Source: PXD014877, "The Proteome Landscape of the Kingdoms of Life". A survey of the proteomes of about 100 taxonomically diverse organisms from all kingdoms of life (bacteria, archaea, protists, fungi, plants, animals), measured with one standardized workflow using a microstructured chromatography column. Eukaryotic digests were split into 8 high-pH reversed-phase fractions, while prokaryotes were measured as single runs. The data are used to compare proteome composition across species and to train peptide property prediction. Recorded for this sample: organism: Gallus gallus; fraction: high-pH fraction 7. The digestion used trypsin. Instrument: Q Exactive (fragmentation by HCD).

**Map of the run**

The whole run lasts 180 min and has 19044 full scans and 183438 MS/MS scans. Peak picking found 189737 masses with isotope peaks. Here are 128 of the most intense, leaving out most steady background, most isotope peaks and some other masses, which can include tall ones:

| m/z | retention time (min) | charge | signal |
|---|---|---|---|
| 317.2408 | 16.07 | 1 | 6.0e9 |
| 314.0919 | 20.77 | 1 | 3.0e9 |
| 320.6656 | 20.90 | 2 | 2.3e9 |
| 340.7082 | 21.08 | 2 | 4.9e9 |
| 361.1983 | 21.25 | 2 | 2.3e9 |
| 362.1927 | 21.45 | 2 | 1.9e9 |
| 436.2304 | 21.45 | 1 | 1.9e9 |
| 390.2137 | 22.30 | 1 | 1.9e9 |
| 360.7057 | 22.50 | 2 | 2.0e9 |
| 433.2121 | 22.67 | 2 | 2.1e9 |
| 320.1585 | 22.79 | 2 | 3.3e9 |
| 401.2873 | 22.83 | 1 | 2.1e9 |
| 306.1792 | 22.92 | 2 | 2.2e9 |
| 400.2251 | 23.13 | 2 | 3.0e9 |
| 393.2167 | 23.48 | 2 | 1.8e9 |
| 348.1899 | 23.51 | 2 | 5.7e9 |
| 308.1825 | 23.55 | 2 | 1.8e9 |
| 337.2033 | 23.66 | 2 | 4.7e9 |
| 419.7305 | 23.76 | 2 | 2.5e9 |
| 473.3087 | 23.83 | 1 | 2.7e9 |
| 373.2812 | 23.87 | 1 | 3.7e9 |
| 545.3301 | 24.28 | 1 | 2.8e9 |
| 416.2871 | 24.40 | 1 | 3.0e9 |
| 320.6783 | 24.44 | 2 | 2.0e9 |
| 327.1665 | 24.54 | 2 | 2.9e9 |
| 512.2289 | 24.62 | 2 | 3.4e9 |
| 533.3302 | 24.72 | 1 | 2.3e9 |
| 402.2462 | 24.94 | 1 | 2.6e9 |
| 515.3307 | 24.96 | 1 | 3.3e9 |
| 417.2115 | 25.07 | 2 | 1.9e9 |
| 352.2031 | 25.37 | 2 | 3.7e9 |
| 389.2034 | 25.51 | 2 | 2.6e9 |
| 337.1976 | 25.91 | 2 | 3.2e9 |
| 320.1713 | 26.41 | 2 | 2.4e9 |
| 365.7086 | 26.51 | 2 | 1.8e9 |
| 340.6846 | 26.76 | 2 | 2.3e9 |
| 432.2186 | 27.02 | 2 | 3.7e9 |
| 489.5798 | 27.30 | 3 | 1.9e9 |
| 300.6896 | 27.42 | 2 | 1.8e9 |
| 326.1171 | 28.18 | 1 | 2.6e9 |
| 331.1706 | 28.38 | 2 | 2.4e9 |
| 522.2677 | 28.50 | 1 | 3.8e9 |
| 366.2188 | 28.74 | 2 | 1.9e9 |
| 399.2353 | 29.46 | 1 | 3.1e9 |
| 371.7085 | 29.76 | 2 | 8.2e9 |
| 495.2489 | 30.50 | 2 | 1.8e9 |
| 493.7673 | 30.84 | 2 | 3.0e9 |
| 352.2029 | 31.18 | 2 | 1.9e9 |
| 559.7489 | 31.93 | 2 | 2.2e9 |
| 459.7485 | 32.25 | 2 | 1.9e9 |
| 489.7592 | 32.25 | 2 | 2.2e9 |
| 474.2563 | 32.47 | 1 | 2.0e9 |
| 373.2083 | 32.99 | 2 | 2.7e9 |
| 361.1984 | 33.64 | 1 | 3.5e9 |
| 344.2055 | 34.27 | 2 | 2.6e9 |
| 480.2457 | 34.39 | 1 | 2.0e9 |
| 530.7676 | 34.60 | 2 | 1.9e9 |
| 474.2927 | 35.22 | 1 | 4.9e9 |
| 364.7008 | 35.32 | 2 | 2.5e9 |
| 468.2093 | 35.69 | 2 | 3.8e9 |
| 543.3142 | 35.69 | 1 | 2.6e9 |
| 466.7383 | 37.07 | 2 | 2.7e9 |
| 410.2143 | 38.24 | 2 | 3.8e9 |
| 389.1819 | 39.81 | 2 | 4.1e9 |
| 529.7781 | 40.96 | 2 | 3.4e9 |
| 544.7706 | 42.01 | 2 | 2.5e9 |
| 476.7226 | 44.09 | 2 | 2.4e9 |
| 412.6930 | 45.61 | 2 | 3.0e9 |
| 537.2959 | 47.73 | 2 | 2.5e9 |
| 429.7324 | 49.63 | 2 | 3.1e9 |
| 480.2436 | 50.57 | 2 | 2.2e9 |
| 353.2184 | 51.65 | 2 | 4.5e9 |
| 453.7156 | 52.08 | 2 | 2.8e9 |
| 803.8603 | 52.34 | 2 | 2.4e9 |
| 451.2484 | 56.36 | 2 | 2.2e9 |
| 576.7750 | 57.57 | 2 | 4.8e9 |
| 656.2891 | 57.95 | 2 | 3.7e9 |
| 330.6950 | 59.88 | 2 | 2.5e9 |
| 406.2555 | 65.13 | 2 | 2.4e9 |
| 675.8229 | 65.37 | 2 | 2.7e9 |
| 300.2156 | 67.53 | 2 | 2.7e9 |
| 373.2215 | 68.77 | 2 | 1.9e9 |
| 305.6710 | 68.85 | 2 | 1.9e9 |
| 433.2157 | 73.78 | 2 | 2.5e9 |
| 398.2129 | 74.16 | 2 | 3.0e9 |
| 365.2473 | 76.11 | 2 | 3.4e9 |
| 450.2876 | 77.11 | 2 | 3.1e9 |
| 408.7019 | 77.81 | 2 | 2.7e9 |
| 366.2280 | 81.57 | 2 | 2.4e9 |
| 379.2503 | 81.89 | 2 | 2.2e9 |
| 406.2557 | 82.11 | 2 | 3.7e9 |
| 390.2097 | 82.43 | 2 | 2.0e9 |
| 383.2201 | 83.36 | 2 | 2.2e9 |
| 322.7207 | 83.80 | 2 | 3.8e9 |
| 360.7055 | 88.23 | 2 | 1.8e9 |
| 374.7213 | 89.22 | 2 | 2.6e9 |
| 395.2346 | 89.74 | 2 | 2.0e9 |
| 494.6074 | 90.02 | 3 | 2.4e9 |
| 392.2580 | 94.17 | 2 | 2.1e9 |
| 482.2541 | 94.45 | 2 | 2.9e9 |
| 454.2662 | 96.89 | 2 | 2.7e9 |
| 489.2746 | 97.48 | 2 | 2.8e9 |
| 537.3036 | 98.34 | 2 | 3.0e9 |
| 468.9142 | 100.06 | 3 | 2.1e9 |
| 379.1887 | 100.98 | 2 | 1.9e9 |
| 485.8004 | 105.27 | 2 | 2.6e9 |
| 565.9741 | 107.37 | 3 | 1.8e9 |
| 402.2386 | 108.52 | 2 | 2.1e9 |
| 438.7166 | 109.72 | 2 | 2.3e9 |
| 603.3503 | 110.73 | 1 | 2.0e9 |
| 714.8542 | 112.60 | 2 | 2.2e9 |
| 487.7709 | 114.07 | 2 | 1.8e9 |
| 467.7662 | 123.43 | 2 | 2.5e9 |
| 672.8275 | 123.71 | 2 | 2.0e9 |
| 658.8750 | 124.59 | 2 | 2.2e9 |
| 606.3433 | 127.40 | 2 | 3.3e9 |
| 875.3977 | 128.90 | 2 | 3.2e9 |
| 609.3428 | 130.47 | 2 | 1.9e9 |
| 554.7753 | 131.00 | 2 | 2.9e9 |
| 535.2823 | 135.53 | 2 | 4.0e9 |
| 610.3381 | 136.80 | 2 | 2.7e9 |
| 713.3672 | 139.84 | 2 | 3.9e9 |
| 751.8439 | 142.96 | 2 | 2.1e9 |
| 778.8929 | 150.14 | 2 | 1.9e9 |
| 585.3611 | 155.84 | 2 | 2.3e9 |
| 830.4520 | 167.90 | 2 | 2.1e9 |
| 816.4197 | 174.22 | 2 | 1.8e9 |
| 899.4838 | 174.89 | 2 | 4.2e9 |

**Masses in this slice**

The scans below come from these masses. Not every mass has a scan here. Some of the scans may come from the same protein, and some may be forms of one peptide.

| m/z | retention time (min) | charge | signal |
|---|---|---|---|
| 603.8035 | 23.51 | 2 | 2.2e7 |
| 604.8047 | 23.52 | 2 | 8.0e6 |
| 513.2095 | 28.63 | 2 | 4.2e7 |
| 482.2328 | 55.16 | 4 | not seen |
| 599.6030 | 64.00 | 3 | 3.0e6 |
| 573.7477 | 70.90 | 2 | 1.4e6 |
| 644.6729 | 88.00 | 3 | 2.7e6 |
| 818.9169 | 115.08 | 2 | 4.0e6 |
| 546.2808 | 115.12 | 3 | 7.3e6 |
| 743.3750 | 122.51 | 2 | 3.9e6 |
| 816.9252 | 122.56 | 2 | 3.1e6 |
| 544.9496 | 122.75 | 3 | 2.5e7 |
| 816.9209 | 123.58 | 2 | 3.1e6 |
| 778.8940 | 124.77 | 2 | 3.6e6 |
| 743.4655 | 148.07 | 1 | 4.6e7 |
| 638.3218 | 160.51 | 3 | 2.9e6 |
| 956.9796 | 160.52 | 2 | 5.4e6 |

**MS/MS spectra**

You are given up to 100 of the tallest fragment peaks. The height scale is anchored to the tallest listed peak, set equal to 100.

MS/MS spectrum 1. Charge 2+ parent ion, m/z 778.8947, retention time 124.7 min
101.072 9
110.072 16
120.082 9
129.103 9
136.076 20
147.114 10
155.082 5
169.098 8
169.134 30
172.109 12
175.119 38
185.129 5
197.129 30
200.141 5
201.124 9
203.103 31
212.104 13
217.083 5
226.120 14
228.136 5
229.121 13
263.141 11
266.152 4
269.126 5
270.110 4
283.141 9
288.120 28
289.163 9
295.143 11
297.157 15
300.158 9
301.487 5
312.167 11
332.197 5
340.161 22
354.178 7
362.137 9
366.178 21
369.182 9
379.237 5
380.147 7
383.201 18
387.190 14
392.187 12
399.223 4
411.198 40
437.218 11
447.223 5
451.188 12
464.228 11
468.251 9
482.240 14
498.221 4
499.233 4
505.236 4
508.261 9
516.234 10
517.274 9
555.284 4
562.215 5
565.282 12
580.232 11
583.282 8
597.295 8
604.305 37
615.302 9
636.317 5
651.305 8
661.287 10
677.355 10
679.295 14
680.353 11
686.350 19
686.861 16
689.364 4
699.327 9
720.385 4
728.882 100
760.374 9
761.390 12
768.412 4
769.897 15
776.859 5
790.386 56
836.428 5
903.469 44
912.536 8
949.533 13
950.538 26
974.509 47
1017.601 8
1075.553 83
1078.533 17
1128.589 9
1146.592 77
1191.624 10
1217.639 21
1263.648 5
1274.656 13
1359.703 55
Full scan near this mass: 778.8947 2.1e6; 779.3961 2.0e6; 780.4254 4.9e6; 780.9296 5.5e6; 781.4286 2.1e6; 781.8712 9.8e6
Fragment ions: 175.119 y1 +R; 289.163 y2 +N; 517.274 y4 +EV; 604.305 y5 +S; 790.386 y6 +W; 903.469 y7 +L; 974.509 y8 +A; 1075.553 y9 +T; 1146.592 y10 +A; 1217.639 y11 +A; 1274.656 y12 +G; 686.350 y13++ +P; 283.141 b4; 340.161 b5 +G; 411.198 b6 +A; 482.240 b7 +A; 583.282 b8 +T; 1128.589 y10-H2O; 677.355 y13-H2O++; 464.228 b7-H2O; 565.282 b8-H2O; 636.317 b9-H2O; 101.072 a2; 312.167 a5; 769.897 precursor-H2O++; 155.082 int GP; 185.129 int AL; 201.124 int EV-CO; 212.104 int GGP; 217.083 int SE; 226.120 int PGA; 229.121 int EV; 269.126 int GGPG; 297.157 int PGAA
Possible peptides:
  AGGPGAATALWSEVNR | 99%
Protein: Signal recognition particle subunit SRP72 (SRP72, A0A8V0XLE4)

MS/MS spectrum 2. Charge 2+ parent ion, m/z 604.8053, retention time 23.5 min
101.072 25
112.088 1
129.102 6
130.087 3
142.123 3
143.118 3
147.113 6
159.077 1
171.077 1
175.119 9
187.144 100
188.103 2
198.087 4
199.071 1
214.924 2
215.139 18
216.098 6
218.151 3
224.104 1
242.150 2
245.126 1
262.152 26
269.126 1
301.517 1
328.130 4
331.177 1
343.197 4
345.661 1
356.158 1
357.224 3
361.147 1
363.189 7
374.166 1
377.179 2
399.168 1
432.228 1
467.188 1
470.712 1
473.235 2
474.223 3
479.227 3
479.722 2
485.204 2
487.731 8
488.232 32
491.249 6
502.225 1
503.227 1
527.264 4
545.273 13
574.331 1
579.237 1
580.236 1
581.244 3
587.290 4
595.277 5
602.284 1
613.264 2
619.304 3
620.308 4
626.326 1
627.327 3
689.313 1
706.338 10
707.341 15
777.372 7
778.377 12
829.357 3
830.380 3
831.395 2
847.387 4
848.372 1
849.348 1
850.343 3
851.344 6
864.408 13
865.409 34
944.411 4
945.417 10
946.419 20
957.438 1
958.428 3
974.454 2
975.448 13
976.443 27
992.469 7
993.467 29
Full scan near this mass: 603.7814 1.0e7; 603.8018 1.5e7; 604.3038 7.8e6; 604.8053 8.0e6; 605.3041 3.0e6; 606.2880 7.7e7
Fragment ions: 147.113 y1 +K; 363.189 y3 +TD; 491.249 y4 +Q; 619.304 y5 +Q; 706.338 y6 +S; 777.372 y7 +A; 864.408 y8 +S; 992.469 y9 +Q; 215.139 b2 +TI; 343.197 b3 +Q; 129.102 y1-H2O; 130.087 y1-NH3; 473.235 y4-H2O; 474.223 y4-NH3; 602.284 y5-NH3; 689.313 y6-NH3; 847.387 y8-NH3; 974.454 y9-H2O; 975.448 y9-NH3; 487.731 y9-H2O++; 187.144 a2; 374.166 int QSAS; 101.072 Q immonium; 488.232 y9-H2O++ isotope; 620.308 y5 isotope; 707.341 y6 isotope; 778.377 y7 isotope; 865.409 y8 isotope; 976.443 y9-NH3 isotope; 993.467 y9 isotope
Possible peptides:
  TIQSASQQTDK isolated at M+2 | 99%
Protein: Signal recognition particle subunit SRP72 (SRP72, A0A8V0XLE4)

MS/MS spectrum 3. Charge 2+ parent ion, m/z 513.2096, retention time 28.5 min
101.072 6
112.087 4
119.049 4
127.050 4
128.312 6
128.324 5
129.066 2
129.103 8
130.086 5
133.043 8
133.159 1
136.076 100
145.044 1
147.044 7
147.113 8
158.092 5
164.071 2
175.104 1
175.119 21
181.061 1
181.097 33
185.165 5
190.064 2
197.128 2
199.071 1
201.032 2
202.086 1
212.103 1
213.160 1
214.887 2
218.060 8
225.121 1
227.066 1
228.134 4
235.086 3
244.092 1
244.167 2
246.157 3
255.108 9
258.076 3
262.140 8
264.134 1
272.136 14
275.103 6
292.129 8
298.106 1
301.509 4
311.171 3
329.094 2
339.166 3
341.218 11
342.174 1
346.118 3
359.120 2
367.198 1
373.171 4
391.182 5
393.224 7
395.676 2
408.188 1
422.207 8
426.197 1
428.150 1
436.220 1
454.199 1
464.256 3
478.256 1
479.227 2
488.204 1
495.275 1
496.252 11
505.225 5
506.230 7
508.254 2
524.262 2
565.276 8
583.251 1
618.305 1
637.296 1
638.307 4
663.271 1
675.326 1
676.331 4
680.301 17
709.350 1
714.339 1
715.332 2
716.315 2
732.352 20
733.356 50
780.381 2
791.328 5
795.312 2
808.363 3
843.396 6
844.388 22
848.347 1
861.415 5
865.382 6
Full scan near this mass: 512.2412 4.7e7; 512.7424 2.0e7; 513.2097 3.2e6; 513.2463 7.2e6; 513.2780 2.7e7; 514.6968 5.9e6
Fragment ions: 175.119 y1 +R; 246.157 y2 +A; 393.224 y3 +F; 508.254 y4 +D; 565.276 y5 +G; 680.301 y6 +N(deam); 808.363 y7 +Q; 865.382 y8 +G; 218.060 b2 +C(cam)G; 346.118 b3 +Q; 158.092 y1-NH3; 663.271 y6-NH3; 791.328 y7-NH3; 395.676 y7-H2O++; 848.347 y8-NH3; 329.094 b3-NH3; 133.043 a1; 190.064 a2; 101.072 Q immonium; 112.087 R-NH3 immonium
Possible peptides:
  C(cam)GQN(deam)GDFAR | 99%
Protein: Signal recognition particle subunit SRP72 (SRP72, A0A8V0XLE4)

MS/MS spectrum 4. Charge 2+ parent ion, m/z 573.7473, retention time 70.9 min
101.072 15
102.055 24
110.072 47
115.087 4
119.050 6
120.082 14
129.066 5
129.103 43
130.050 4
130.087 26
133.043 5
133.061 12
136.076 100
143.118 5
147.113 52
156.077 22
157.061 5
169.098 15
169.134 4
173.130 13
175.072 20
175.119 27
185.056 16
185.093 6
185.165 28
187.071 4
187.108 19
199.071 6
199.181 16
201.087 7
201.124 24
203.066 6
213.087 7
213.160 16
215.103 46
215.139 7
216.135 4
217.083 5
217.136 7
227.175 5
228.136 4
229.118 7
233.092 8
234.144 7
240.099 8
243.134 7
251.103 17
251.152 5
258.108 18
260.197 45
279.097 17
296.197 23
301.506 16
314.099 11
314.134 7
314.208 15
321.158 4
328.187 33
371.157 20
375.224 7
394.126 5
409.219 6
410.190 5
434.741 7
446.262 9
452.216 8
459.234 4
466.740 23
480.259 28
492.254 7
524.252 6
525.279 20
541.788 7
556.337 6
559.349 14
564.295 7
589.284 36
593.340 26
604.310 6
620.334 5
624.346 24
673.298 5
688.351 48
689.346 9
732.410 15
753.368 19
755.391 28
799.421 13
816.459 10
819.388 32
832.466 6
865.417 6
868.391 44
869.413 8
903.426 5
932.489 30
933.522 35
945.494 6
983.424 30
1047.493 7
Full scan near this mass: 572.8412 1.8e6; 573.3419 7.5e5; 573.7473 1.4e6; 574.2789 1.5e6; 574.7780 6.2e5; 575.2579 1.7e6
Fragment ions: 175.119 y1 +R; 409.219 y3 +AY; 480.259 y4 +A; 593.340 y5 +L; 753.368 y6 +C(cam); 868.391 y7 +D; 983.424 y8 +D; 279.097 b2 +YD; 394.126 b3 +D; 321.158 y2-NH3; 251.103 a2; 133.043 C(cam) immonium; 136.076 Y immonium
Possible peptides:
  YDDC(cam)LAAYR | 99%
Protein: Signal recognition particle subunit SRP72 (SRP72, A0A8V0XLE4)

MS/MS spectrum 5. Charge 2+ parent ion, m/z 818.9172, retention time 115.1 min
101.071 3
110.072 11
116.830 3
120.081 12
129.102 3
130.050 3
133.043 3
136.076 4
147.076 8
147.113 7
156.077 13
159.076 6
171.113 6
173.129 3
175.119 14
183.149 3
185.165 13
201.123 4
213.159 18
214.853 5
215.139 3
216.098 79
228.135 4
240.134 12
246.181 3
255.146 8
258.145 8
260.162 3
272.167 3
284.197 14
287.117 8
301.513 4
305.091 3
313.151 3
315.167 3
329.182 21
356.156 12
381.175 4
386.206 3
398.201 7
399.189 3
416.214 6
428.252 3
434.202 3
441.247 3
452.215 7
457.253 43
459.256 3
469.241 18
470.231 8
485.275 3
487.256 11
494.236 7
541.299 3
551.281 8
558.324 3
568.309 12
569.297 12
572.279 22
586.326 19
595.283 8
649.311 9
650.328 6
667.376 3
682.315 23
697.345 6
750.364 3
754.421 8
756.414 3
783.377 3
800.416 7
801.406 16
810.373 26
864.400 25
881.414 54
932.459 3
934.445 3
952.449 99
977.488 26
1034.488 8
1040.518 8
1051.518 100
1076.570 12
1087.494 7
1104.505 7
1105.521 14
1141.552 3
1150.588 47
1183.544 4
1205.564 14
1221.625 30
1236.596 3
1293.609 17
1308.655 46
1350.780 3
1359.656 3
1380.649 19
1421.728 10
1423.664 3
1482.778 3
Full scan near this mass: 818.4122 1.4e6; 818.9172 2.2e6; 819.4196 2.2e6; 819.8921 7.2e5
Fragment ions: 175.119 y1 +R; 494.236 y3 +W(kyn)E; 595.283 y4 +T; 682.315 y5 +S; 810.373 y6 +Q; 881.414 y7 +A; 952.449 y8 +A; 1051.518 y9 +V; 1150.588 y10 +V; 1221.625 y11 +A; 1308.655 y12 +S; 1421.728 y13 +L; 216.098 b2 +TN; 329.182 b3 +L; 416.214 b4 +S; 487.256 b5 +A; 586.326 b6 +V; 934.445 y8-H2O; 1034.488 y9-NH3; 398.201 b4-H2O; 399.189 b4-NH3; 469.241 b5-H2O; 568.309 b6-H2O; 569.297 b6-NH3; 667.376 b7-H2O; 459.256 a5; 558.324 a6; 159.076 int SA; 171.113 int AV; 173.129 int LS-CO; 201.123 int LS; 228.135 int NL; 240.134 int SAV-H2O; 258.145 int SAV; 315.167 int NLS; 386.206 int NLSA; 101.071 Q immonium
Possible peptides:
  TNLSAVVAAQSTW(kyn)ER | 90%
Protein: Signal recognition particle subunit SRP72 (SRP72, A0A8V0XLE4)

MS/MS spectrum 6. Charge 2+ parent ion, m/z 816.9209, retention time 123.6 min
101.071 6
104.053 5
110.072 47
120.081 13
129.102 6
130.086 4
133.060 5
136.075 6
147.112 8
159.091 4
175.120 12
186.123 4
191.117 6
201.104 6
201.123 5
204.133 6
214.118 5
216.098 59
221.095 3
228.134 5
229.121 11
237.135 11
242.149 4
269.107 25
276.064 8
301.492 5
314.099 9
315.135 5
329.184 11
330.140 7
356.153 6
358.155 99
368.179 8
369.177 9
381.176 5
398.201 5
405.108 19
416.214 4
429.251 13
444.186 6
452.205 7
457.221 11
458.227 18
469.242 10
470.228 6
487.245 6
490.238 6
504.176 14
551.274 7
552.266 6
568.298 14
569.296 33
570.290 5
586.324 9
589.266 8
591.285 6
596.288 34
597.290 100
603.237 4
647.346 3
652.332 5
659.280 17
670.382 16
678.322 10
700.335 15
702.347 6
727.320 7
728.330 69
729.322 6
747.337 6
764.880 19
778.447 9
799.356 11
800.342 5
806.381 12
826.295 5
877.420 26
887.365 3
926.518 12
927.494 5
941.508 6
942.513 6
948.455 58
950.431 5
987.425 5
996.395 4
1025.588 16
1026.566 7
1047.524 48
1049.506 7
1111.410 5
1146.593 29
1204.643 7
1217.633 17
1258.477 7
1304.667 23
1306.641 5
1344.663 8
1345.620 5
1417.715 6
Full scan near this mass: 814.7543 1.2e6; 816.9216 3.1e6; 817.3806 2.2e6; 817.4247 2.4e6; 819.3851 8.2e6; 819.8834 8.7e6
Against scan 5, this peptide measures about 3.99 Da lighter. Shared peaks include scan 5's b2, b3, b4, b5, b6 and y1. Moved by the same mass: scan 5's y3 to 490.238, y4 to 591.285, y5 to 678.322, y6 to 806.381, y7 to 877.420.
Fragment ions: 175.120 y1 +R; 490.238 y3 +WE; 591.285 y4 +T; 678.322 y5 +S; 806.381 y6 +Q; 877.420 y7 +A; 948.455 y8 +A; 1047.524 y9 +V; 1146.593 y10 +V; 1217.633 y11 +A; 1304.667 y12 +S; 216.098 b2 +TN; 329.184 b3 +L; 416.214 b4 +S; 487.245 b5 +A; 586.324 b6 +V; 398.201 b4-H2O; 469.242 b5-H2O; 470.228 b5-NH3; 569.296 b6-NH3; 242.149 int VAA; 101.071 Q immonium; 159.091 W immonium
Possible peptides:
  TNLSAVVAAQSTWER | 99%
Protein: Signal recognition particle subunit SRP72 (SRP72, A0A8V0XLE4)

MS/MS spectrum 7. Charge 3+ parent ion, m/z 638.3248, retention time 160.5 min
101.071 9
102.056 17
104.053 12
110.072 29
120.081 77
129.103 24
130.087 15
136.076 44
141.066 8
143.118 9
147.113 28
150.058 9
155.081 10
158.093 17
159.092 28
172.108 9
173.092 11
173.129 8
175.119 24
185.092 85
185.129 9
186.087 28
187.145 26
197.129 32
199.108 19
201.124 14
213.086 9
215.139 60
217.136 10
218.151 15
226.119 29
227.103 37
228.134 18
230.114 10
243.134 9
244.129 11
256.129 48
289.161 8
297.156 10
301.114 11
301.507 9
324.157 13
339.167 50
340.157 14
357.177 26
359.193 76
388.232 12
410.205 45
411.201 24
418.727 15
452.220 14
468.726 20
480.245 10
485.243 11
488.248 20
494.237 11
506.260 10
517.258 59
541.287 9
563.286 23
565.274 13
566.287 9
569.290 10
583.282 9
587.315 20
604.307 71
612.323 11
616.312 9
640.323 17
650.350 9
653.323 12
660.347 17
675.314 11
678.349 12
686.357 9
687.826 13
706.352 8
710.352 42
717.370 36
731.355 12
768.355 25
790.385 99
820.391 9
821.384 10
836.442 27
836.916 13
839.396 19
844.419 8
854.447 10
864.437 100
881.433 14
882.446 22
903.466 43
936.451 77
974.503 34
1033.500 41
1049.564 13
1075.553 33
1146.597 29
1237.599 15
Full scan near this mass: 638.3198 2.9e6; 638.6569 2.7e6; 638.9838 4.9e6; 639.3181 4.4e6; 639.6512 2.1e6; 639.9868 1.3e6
Compared with scan 1, this peptide measures about 356.18 Da heavier. The peaks in common include scan 1's y2, y5, y6, y7, y8, y9, y10 and y13++.
Fragment ions: 175.119 y1 +R; 289.161 y2 +N; 388.232 y3 +V; 604.307 y5 +SE; 790.385 y6 +W; 903.466 y7 +L; 974.503 y8 +A; 1075.553 y9 +T; 1146.597 y10 +A; 686.357 y13++ +PGA; 185.092 b2 +(ac)-AA; 256.129 b3 +A; 357.177 b4 +T; 485.243 b6 +AG; 158.093 y1-NH3; 706.352 y14-NH3++; 339.167 b4-H2O; 410.205 b5-H2O; 820.391 b11-H2O; 228.134 a3; 186.087 int AGG; 226.119 int PGA; 230.114 int TAG; 244.129 int AAT; 297.156 int PGAA; 102.056 E immonium; 159.092 W immonium
Possible peptides:
  (ac)-AAATAGGPGAATALWSEVNR | 99%
Protein: Signal recognition particle subunit SRP72 (SRP72, A0A8V0XLE4)
Probable co-eluting peptide: EIANLHGFPPEFGFPDK, 3+, precursor 638.98. Ions: 147.113 y1; 243.134 b2; 359.193 y3; 506.260 y4; 563.286 y5; 710.352 y6; 839.396 y7; 882.446 b8; 936.451 y8; 1033.500 y9; 1237.599 y11

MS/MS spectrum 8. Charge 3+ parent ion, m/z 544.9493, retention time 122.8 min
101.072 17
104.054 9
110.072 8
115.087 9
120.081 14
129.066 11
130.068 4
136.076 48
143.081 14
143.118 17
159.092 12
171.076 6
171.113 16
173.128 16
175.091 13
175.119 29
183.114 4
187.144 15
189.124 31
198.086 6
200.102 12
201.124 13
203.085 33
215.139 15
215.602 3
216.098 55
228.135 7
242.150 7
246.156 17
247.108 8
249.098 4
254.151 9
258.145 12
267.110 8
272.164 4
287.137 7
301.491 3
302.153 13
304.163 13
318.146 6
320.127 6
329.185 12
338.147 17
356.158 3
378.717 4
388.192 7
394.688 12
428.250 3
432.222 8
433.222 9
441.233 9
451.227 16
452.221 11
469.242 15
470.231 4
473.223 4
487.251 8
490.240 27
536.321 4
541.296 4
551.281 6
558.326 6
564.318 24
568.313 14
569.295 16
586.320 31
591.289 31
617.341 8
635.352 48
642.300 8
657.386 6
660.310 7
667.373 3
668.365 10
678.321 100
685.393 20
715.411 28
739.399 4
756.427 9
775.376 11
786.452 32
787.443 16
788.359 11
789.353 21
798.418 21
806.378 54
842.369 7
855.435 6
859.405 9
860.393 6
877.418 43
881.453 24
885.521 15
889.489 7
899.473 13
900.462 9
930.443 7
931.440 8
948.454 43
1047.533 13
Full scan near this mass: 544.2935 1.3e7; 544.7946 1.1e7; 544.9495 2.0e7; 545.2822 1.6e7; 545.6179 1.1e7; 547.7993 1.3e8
Same neutral mass as scan 6, at another charge. The peaks in common include scan 6's b6, y1, y3, y4, y5, y6, y7 and y8.
Fragment ions: 175.119 y1 +R; 304.163 y2 +E; 490.240 y3 +W; 591.289 y4 +T; 678.321 y5 +S; 806.378 y6 +Q; 877.418 y7 +A; 948.454 y8 +A; 216.098 b2 +TN; 329.185 b3 +L; 487.251 b5 +SA; 586.320 b6 +V; 685.393 b7 +V; 756.427 b8 +A; 287.137 y2-NH3; 660.310 y5-H2O; 789.353 y6-NH3; 394.688 y6-H2O++; 859.405 y7-H2O; 860.393 y7-NH3; 930.443 y8-H2O; 198.086 b2-H2O; 469.242 b5-H2O; 568.313 b6-H2O; 569.295 b6-NH3; 667.373 b7-H2O; 668.365 b7-NH3; 739.399 b8-NH3; 558.326 a6; 115.087 int AA-CO; 143.081 int AA; 143.118 int AV-CO; 171.113 int AV; 173.128 int LS-CO; 183.114 int LS-H2O; 200.102 int AQ; 201.124 int LS; 228.135 int NL; 242.150 int VAA; 258.145 int SAV; 101.072 Q immonium; 159.092 W immonium
Possible peptides:
  TNLSAVVAAQSTWER | 99%
Protein: Signal recognition particle subunit SRP72 (SRP72, A0A8V0XLE4)
Probable co-eluting peptide: MAVAGLLADAR, 2+, precursor 544.30. Ions: 203.085 b2; 246.156 y2; 302.153 b3; 432.222 y4; 715.411 y7; 786.452 y8; 885.521 y9

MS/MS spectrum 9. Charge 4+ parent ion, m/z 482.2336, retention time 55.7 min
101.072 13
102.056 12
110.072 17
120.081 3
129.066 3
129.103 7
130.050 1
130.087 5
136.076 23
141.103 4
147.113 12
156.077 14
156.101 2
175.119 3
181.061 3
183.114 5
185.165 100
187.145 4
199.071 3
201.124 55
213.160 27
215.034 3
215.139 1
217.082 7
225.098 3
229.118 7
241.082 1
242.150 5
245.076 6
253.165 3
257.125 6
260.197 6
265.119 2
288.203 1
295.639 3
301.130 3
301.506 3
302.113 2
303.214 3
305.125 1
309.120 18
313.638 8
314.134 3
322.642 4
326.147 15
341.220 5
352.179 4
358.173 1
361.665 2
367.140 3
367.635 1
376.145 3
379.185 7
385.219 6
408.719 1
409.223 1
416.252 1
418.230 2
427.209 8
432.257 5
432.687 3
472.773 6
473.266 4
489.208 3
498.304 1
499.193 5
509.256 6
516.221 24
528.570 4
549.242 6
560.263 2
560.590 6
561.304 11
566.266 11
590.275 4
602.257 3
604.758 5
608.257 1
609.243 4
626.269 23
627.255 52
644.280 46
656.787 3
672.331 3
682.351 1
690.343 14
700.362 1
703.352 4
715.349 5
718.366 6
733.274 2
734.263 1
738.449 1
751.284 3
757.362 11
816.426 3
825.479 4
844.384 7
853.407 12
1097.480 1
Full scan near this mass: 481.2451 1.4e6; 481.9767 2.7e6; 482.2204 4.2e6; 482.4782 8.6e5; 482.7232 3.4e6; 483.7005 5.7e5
Fragment ions: 147.113 y1 +K; 303.214 y2 +R; 432.257 y3 +E; 561.304 y4 +E; 690.343 y5 +E; 853.407 y6 +Y; 427.209 y6++; 1097.480 y8 +DE; 549.242 y8++; 656.787 y10++ +SQ; 229.118 b2 +DL; 498.304 b4 +IR; 129.103 y1-H2O; 130.087 y1-NH3; 672.331 y5-H2O; 604.758 y9-NH3++; 682.351 b6-NH3; 201.124 a2; 101.072 Q immonium; 102.056 E immonium; 136.076 Y immonium
Possible peptides:
  DLIRNSQDEYEEERK isolated at M+2 | 95%
Protein: Signal recognition particle subunit SRP72 (SRP72, A0A8V0XLE4)

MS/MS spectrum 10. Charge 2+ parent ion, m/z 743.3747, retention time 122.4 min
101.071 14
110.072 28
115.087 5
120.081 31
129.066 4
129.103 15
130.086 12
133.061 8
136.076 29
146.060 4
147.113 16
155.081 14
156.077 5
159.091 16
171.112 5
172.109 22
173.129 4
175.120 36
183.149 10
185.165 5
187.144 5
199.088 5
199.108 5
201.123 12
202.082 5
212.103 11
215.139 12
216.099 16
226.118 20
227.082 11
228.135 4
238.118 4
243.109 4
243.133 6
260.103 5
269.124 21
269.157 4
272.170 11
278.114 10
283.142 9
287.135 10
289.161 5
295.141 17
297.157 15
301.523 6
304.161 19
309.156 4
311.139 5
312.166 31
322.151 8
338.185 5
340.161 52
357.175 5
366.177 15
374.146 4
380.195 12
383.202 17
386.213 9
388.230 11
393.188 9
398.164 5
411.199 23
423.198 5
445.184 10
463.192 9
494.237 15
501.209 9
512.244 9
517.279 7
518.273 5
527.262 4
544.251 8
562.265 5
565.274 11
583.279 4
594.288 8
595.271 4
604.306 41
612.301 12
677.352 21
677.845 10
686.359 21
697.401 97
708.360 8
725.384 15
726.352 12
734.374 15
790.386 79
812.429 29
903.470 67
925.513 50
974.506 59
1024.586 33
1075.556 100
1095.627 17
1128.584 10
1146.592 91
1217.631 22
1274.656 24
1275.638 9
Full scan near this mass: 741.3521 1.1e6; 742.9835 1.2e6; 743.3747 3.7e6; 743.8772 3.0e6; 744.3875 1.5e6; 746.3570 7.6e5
Compared with scan 1, this peptide measures about 71.04 Da lighter. The peaks in common include that scan's y6, y7, y8, y9, y10, y11, y12 and y13++. Shifted by that mass: scan 1's b4 to 212.103 (b3 here), b5 to 269.124 (b4 here), b6 to 340.161 (b5 here), b7 to 411.199 (b6 here), b8 to 512.244 (b7 here).
Fragment ions: 175.120 y1 +R; 289.161 y2 +N; 388.230 y3 +V; 517.279 y4 +E; 604.306 y5 +S; 790.386 y6 +W; 903.470 y7 +L; 974.506 y8 +A; 1075.556 y9 +T; 1146.592 y10 +A; 1217.631 y11 +A; 1274.656 y12 +G; 686.359 y13++ +P; 212.103 b3 +GGP; 269.124 b4 +G; 340.161 b5 +A; 411.199 b6 +A; 512.244 b7 +T; 583.279 b8 +A; 1128.584 y10-H2O; 677.352 y13-H2O++; 677.845 y13-NH3++; 322.151 b5-H2O; 393.188 b6-H2O; 494.237 b7-H2O; 565.274 b8-H2O; 312.166 a5; 383.202 a6; 734.374 precursor-H2O++; 101.071 int GA-CO; 129.066 int GA; 155.081 int GP; 226.118 int PGA; 283.142 int GPGA; 297.157 int PGAA; 159.091 W immonium
Possible peptides:
  GGPGAATALWSEVNR | 99%
Protein: Signal recognition particle subunit SRP72 (SRP72, A0A8V0XLE4)

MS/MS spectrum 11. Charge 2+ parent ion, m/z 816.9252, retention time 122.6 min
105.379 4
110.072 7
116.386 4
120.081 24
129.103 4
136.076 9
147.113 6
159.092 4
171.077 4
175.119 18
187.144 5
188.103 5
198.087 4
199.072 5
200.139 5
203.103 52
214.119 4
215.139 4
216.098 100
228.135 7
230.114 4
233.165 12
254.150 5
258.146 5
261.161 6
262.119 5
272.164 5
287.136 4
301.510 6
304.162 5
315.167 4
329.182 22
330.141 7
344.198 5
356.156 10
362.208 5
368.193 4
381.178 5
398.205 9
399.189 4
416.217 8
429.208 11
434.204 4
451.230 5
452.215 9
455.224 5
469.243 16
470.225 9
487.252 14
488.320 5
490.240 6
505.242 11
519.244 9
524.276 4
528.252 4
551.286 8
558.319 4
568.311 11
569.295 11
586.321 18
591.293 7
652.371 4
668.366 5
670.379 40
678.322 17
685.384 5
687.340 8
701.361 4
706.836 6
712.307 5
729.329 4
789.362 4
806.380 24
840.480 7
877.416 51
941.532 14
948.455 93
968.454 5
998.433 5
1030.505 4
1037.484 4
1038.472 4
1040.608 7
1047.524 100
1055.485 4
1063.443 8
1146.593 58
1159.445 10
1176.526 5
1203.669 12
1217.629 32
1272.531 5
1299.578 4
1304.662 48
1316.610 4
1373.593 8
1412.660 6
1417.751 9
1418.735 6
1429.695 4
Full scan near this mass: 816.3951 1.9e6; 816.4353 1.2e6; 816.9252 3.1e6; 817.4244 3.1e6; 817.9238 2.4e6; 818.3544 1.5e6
Same precursor as scan 6. Shared peaks include scan 6's y5, y6, y7, y8, y9, y10, y11 and y12.
Fragment ions: 175.119 y1 +R; 304.162 y2 +E; 490.240 y3 +W; 591.293 y4 +T; 678.322 y5 +S; 806.380 y6 +Q; 877.416 y7 +A; 948.455 y8 +A; 1047.524 y9 +V; 1146.593 y10 +V; 1217.629 y11 +A; 1304.662 y12 +S; 1417.751 y13 +L; 216.098 b2 +TN; 329.182 b3 +L; 416.217 b4 +S; 487.252 b5 +A; 586.321 b6 +V; 685.384 b7 +V; 287.136 y2-NH3; 789.362 y6-NH3; 1030.505 y9-NH3; 198.087 b2-H2O; 199.072 b2-NH3; 398.205 b4-H2O; 399.189 b4-NH3; 469.243 b5-H2O; 470.225 b5-NH3; 568.311 b6-H2O; 569.295 b6-NH3; 668.366 b7-NH3; 188.103 a2; 200.139 int NL-CO; 228.135 int NL; 254.150 int LSA-H2O; 258.146 int SAV; 272.164 int LSA; 315.167 int NLS; 159.092 W immonium
Possible peptides:
  TNLSAVVAAQSTWER | 90%
Protein: Signal recognition particle subunit SRP72 (SRP72, A0A8V0XLE4)

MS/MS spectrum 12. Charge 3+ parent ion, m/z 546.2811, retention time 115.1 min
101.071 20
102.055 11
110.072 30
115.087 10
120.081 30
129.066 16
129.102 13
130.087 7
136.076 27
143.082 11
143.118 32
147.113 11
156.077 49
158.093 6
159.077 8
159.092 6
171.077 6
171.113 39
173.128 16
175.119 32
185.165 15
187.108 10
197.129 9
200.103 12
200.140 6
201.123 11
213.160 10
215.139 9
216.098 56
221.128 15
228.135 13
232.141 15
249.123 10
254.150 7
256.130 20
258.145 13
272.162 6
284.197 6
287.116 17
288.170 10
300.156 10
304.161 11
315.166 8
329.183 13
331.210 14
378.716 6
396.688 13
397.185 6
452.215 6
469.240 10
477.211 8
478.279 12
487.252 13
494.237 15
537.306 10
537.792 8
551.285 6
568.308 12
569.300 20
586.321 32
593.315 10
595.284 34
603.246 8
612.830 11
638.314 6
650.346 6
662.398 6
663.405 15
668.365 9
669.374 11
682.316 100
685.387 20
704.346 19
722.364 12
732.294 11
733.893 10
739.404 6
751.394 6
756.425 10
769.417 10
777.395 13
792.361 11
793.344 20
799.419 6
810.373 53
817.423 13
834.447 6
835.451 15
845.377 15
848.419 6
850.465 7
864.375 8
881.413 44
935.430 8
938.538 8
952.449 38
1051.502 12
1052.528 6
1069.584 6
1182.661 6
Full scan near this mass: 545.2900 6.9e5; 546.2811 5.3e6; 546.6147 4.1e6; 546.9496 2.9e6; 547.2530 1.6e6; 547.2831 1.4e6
Same neutral mass as scan 5, in a different charge state and at about the same time. The peaks in common include that scan's b6, y1, y3, y4, y5, y6, y7 and y8.
Fragment ions: 175.119 y1 +R; 304.161 y2 +E; 494.237 y3 +W(kyn); 595.284 y4 +T; 682.316 y5 +S; 810.373 y6 +Q; 881.413 y7 +A; 952.449 y8 +A; 216.098 b2 +TN; 329.183 b3 +L; 487.252 b5 +SA; 586.321 b6 +V; 685.387 b7 +V; 756.425 b8 +A; 158.093 y1-NH3; 477.211 y3-NH3; 792.361 y6-H2O; 793.344 y6-NH3; 396.688 y6-H2O++; 935.430 y8-NH3; 469.240 b5-H2O; 568.308 b6-H2O; 668.365 b7-NH3; 739.404 b8-NH3; 115.087 int AA-CO; 143.082 int AA; 143.118 int AV-CO; 159.077 int SA; 171.113 int AV; 173.128 int LS-CO; 200.103 int AQ; 200.140 int NL-CO; 201.123 int LS; 228.135 int NL; 254.150 int LSA-H2O; 258.145 int SAV; 272.162 int LSA; 315.166 int NLS; 101.071 Q immonium; 102.055 E immonium; 159.092 W immonium
Possible peptides:
  TNLSAVVAAQSTW(kyn)ER | 90%
Protein: Signal recognition particle subunit SRP72 (SRP72, A0A8V0XLE4)

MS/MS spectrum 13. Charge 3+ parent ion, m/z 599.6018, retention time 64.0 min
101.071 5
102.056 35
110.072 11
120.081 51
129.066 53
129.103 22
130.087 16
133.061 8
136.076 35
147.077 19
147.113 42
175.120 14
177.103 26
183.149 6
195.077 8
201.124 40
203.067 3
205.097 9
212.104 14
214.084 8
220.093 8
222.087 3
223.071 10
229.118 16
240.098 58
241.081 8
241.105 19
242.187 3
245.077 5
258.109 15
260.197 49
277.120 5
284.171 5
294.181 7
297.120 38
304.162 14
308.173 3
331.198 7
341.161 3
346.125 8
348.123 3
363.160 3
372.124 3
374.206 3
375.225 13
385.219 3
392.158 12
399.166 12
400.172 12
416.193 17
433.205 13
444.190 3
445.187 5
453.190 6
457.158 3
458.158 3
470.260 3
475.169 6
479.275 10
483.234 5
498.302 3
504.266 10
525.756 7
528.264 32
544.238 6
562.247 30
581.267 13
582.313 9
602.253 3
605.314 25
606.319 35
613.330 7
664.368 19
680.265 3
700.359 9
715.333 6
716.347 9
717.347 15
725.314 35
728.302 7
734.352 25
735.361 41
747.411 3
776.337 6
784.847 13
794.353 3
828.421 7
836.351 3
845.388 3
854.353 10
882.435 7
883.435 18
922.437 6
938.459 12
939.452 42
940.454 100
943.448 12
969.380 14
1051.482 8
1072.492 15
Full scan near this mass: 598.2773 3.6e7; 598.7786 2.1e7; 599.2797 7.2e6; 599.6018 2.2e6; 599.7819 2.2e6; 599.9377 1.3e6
Fragment ions: 175.120 y1 +R; 304.162 y2 +E; 433.205 y3 +E; 562.247 y4 +E; 725.314 y5 +Y; 363.160 y5++; 854.353 y6 +E; 969.380 y7 +D; 728.302 y11++; 784.847 y12++ +I; 229.118 b2 +DL; 498.302 b4 +IR; 613.330 b5 +N(deam); 700.359 b6 +S; 828.421 b7 +Q; 943.448 b8 +D; 1072.492 b9 +E; 544.238 y4-H2O; 776.337 y12-NH3++; 201.124 a2; 385.219 int IRN(deam); 101.071 Q immonium; 102.056 E immonium; 136.076 Y immonium
Possible peptides:
  DLIRN(deam)SQDEYEEER | 99%
Protein: Signal recognition particle subunit SRP72 (SRP72, A0A8V0XLE4)

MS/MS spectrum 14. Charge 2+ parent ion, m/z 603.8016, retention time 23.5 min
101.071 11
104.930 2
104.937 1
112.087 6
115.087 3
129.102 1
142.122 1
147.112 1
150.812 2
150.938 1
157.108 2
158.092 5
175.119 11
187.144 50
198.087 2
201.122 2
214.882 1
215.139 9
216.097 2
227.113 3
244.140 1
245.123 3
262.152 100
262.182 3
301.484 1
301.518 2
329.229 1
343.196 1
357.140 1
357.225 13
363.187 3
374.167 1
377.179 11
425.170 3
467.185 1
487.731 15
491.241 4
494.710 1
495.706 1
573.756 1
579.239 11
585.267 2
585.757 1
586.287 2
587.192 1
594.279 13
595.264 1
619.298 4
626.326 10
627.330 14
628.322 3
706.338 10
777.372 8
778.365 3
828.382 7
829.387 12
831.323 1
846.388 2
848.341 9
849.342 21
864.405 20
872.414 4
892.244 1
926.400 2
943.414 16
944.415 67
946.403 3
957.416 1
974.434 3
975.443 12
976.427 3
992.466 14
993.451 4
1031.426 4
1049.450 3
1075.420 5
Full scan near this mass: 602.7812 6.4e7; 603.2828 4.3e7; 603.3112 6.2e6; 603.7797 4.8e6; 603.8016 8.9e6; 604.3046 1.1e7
Fragment ions: 147.112 y1 +K; 363.187 y3 +TD; 491.241 y4 +Q; 619.298 y5 +Q; 706.338 y6 +S; 777.372 y7 +A; 864.405 y8 +S; 992.466 y9 +Q; 215.139 b2 +TI; 343.196 b3 +Q; 129.102 y1-H2O; 846.388 y8-H2O; 974.434 y9-H2O; 975.443 y9-NH3; 487.731 y9-H2O++; 187.144 a2; 374.167 int QSAS; 101.071 Q immonium
Possible peptides:
  TIQSASQQTDK | 99%
Protein: Signal recognition particle subunit SRP72 (SRP72, A0A8V0XLE4)
Probable co-eluting peptide: ISRPGDSDDSR, 2+, precursor 602.78. Ions: 175.119 y1; 201.122 b2; 262.152 y2; 357.225 b3; 377.179 y3; 579.239 y5; 626.326 b6; 828.382 b8; 848.341 y8; 943.414 b9

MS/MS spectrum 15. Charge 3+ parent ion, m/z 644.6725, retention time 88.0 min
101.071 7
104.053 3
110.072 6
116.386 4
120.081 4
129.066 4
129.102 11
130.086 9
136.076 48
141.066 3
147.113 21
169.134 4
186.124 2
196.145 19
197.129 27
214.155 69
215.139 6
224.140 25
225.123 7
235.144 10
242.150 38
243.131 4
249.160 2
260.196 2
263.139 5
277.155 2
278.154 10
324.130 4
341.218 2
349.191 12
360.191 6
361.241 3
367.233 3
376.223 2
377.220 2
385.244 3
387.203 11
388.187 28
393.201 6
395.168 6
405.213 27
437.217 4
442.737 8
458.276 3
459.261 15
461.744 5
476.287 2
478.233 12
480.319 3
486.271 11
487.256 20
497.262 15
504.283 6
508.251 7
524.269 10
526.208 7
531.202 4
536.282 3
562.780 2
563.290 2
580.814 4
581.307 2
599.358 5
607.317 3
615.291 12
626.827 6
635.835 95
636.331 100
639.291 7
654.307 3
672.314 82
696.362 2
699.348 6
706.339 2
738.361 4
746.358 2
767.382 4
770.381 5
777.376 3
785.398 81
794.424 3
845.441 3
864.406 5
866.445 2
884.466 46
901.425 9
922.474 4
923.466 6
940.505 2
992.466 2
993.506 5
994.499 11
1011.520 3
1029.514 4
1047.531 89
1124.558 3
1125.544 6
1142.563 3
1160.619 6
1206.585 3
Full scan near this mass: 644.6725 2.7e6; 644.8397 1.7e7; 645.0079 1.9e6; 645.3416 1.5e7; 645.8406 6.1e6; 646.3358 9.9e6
Fragment ions: 147.113 y1 +K; 706.339 y6; 777.376 y7 +A; 864.406 y8 +S; 992.466 y9 +Q; 1206.585 y11 +TI; 696.362 y12++ +K(cam); 845.441 y15++ +NAL; 243.131 b2 +IE; 129.102 y1-H2O; 130.086 y1-NH3; 225.123 b2-H2O; 524.269 b5-NH3; 215.139 a2; 101.071 Q immonium
Possible peptides:
  IENALK(cam)TIQSASQQTDK | 40%
Protein: Signal recognition particle subunit SRP72 (SRP72, A0A8V0XLE4), if the peptide is right

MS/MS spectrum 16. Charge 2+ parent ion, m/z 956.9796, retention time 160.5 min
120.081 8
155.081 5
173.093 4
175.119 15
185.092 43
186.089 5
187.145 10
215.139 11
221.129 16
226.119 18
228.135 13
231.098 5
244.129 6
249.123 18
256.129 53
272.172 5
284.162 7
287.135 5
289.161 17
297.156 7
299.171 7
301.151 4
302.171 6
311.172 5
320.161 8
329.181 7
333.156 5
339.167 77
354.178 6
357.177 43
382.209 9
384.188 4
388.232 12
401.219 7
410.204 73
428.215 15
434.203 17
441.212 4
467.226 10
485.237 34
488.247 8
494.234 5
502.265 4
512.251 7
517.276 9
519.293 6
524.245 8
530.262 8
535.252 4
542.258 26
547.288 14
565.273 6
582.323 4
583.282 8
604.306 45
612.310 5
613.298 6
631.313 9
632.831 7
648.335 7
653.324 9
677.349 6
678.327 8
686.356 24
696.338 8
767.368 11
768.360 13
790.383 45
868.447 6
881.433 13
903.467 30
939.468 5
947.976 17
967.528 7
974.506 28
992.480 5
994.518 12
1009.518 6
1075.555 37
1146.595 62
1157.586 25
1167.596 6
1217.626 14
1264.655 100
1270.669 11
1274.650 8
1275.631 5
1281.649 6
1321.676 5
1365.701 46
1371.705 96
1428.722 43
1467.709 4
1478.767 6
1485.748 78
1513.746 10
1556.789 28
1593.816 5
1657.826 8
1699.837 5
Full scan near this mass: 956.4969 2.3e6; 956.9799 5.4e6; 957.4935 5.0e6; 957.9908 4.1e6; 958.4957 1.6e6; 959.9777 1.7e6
The same neutral mass as scan 7, at another charge and at about the same time. Shared peaks include scan 7's y3, y5, y6, y7, y8, y9, y10 and y13++.
Fragment ions: 175.119 y1 +R; 289.161 y2 +N; 388.232 y3 +V; 517.276 y4 +E; 604.306 y5 +S; 790.383 y6 +W; 903.467 y7 +L; 974.506 y8 +A; 1075.555 y9 +T; 1146.595 y10 +A; 1217.626 y11 +A; 1274.650 y12 +G; 1371.705 y13 +P; 686.356 y13++; 1428.722 y14 +G; 1485.748 y15 +G; 1556.789 y16 +A; 1657.826 y17 +T; 185.092 b2 +(ac)-AA; 256.129 b3 +A; 357.177 b4 +T; 428.215 b5 +A; 485.237 b6 +G; 542.258 b7 +G; 696.338 b9 +PG; 767.368 b10 +A; 677.349 y13-H2O++; 339.167 b4-H2O; 410.204 b5-H2O; 467.226 b6-H2O; 524.245 b7-H2O; 678.327 b9-H2O; 992.480 b13-H2O; 228.135 a3; 329.181 a4; 947.976 precursor-H2O++; 155.081 int GP; 173.093 int AT; 186.089 int AGG; 226.119 int PGA; 244.129 int AAT; 287.135 int TAGG; 297.156 int PGAA; 301.151 int ATAG
Possible peptides:
  (ac)-AAATAGGPGAATALWSEVNR | 99%
Protein: Signal recognition particle subunit SRP72 (SRP72, A0A8V0XLE4)
Probable co-eluting peptide: TLSVNEIYLLDSGAQYK, 2+, precursor 957.50. Ions: 215.139 b2; 302.171 b3; 653.324 y6; 881.433 y8; 994.518 y9; 1157.586 y10; 1270.669 y11; 1513.746 y13

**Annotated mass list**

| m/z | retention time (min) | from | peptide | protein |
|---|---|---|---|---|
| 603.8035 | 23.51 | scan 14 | TIQSASQQTDK | SRP72 |
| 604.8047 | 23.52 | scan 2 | TIQSASQQTDK isolated at M+2 | SRP72 |
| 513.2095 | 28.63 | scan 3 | C(cam)GQN(deam)GDFAR | SRP72 |
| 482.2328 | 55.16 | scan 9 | DLIRNSQDEYEEERK isolated at M+2 | SRP72 |
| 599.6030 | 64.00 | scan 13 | DLIRN(deam)SQDEYEEER | SRP72 |
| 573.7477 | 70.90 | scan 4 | YDDC(cam)LAAYR | SRP72 |
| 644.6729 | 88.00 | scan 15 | IENALK(cam)TIQSASQQTDK (only a guess) | SRP72, if the peptide is right |
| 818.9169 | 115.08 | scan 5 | TNLSAVVAAQSTW(kyn)ER | SRP72 |
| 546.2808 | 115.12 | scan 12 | TNLSAVVAAQSTW(kyn)ER | SRP72 |
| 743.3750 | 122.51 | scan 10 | GGPGAATALWSEVNR | SRP72 |
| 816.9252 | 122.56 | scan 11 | TNLSAVVAAQSTWER | SRP72 |
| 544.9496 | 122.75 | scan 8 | TNLSAVVAAQSTWER | SRP72 |
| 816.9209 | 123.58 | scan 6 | TNLSAVVAAQSTWER | SRP72 |
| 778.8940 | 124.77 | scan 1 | AGGPGAATALWSEVNR | SRP72 |
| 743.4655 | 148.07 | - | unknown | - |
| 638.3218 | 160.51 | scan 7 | (ac)-AAATAGGPGAATALWSEVNR | SRP72 |
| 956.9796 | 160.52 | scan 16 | (ac)-AAATAGGPGAATALWSEVNR | SRP72 |

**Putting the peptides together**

- Scans 1, 2, 3, 4, 5, 6, 7, 8, 9, 10, 11, 12, 13, 14 and 16: 9 peptides of Signal recognition particle subunit SRP72 (SRP72, A0A8V0XLE4). These scans cover residues 2-30, 101-111 and 126-164 of its 671 residues. Scan 15 may belong here too.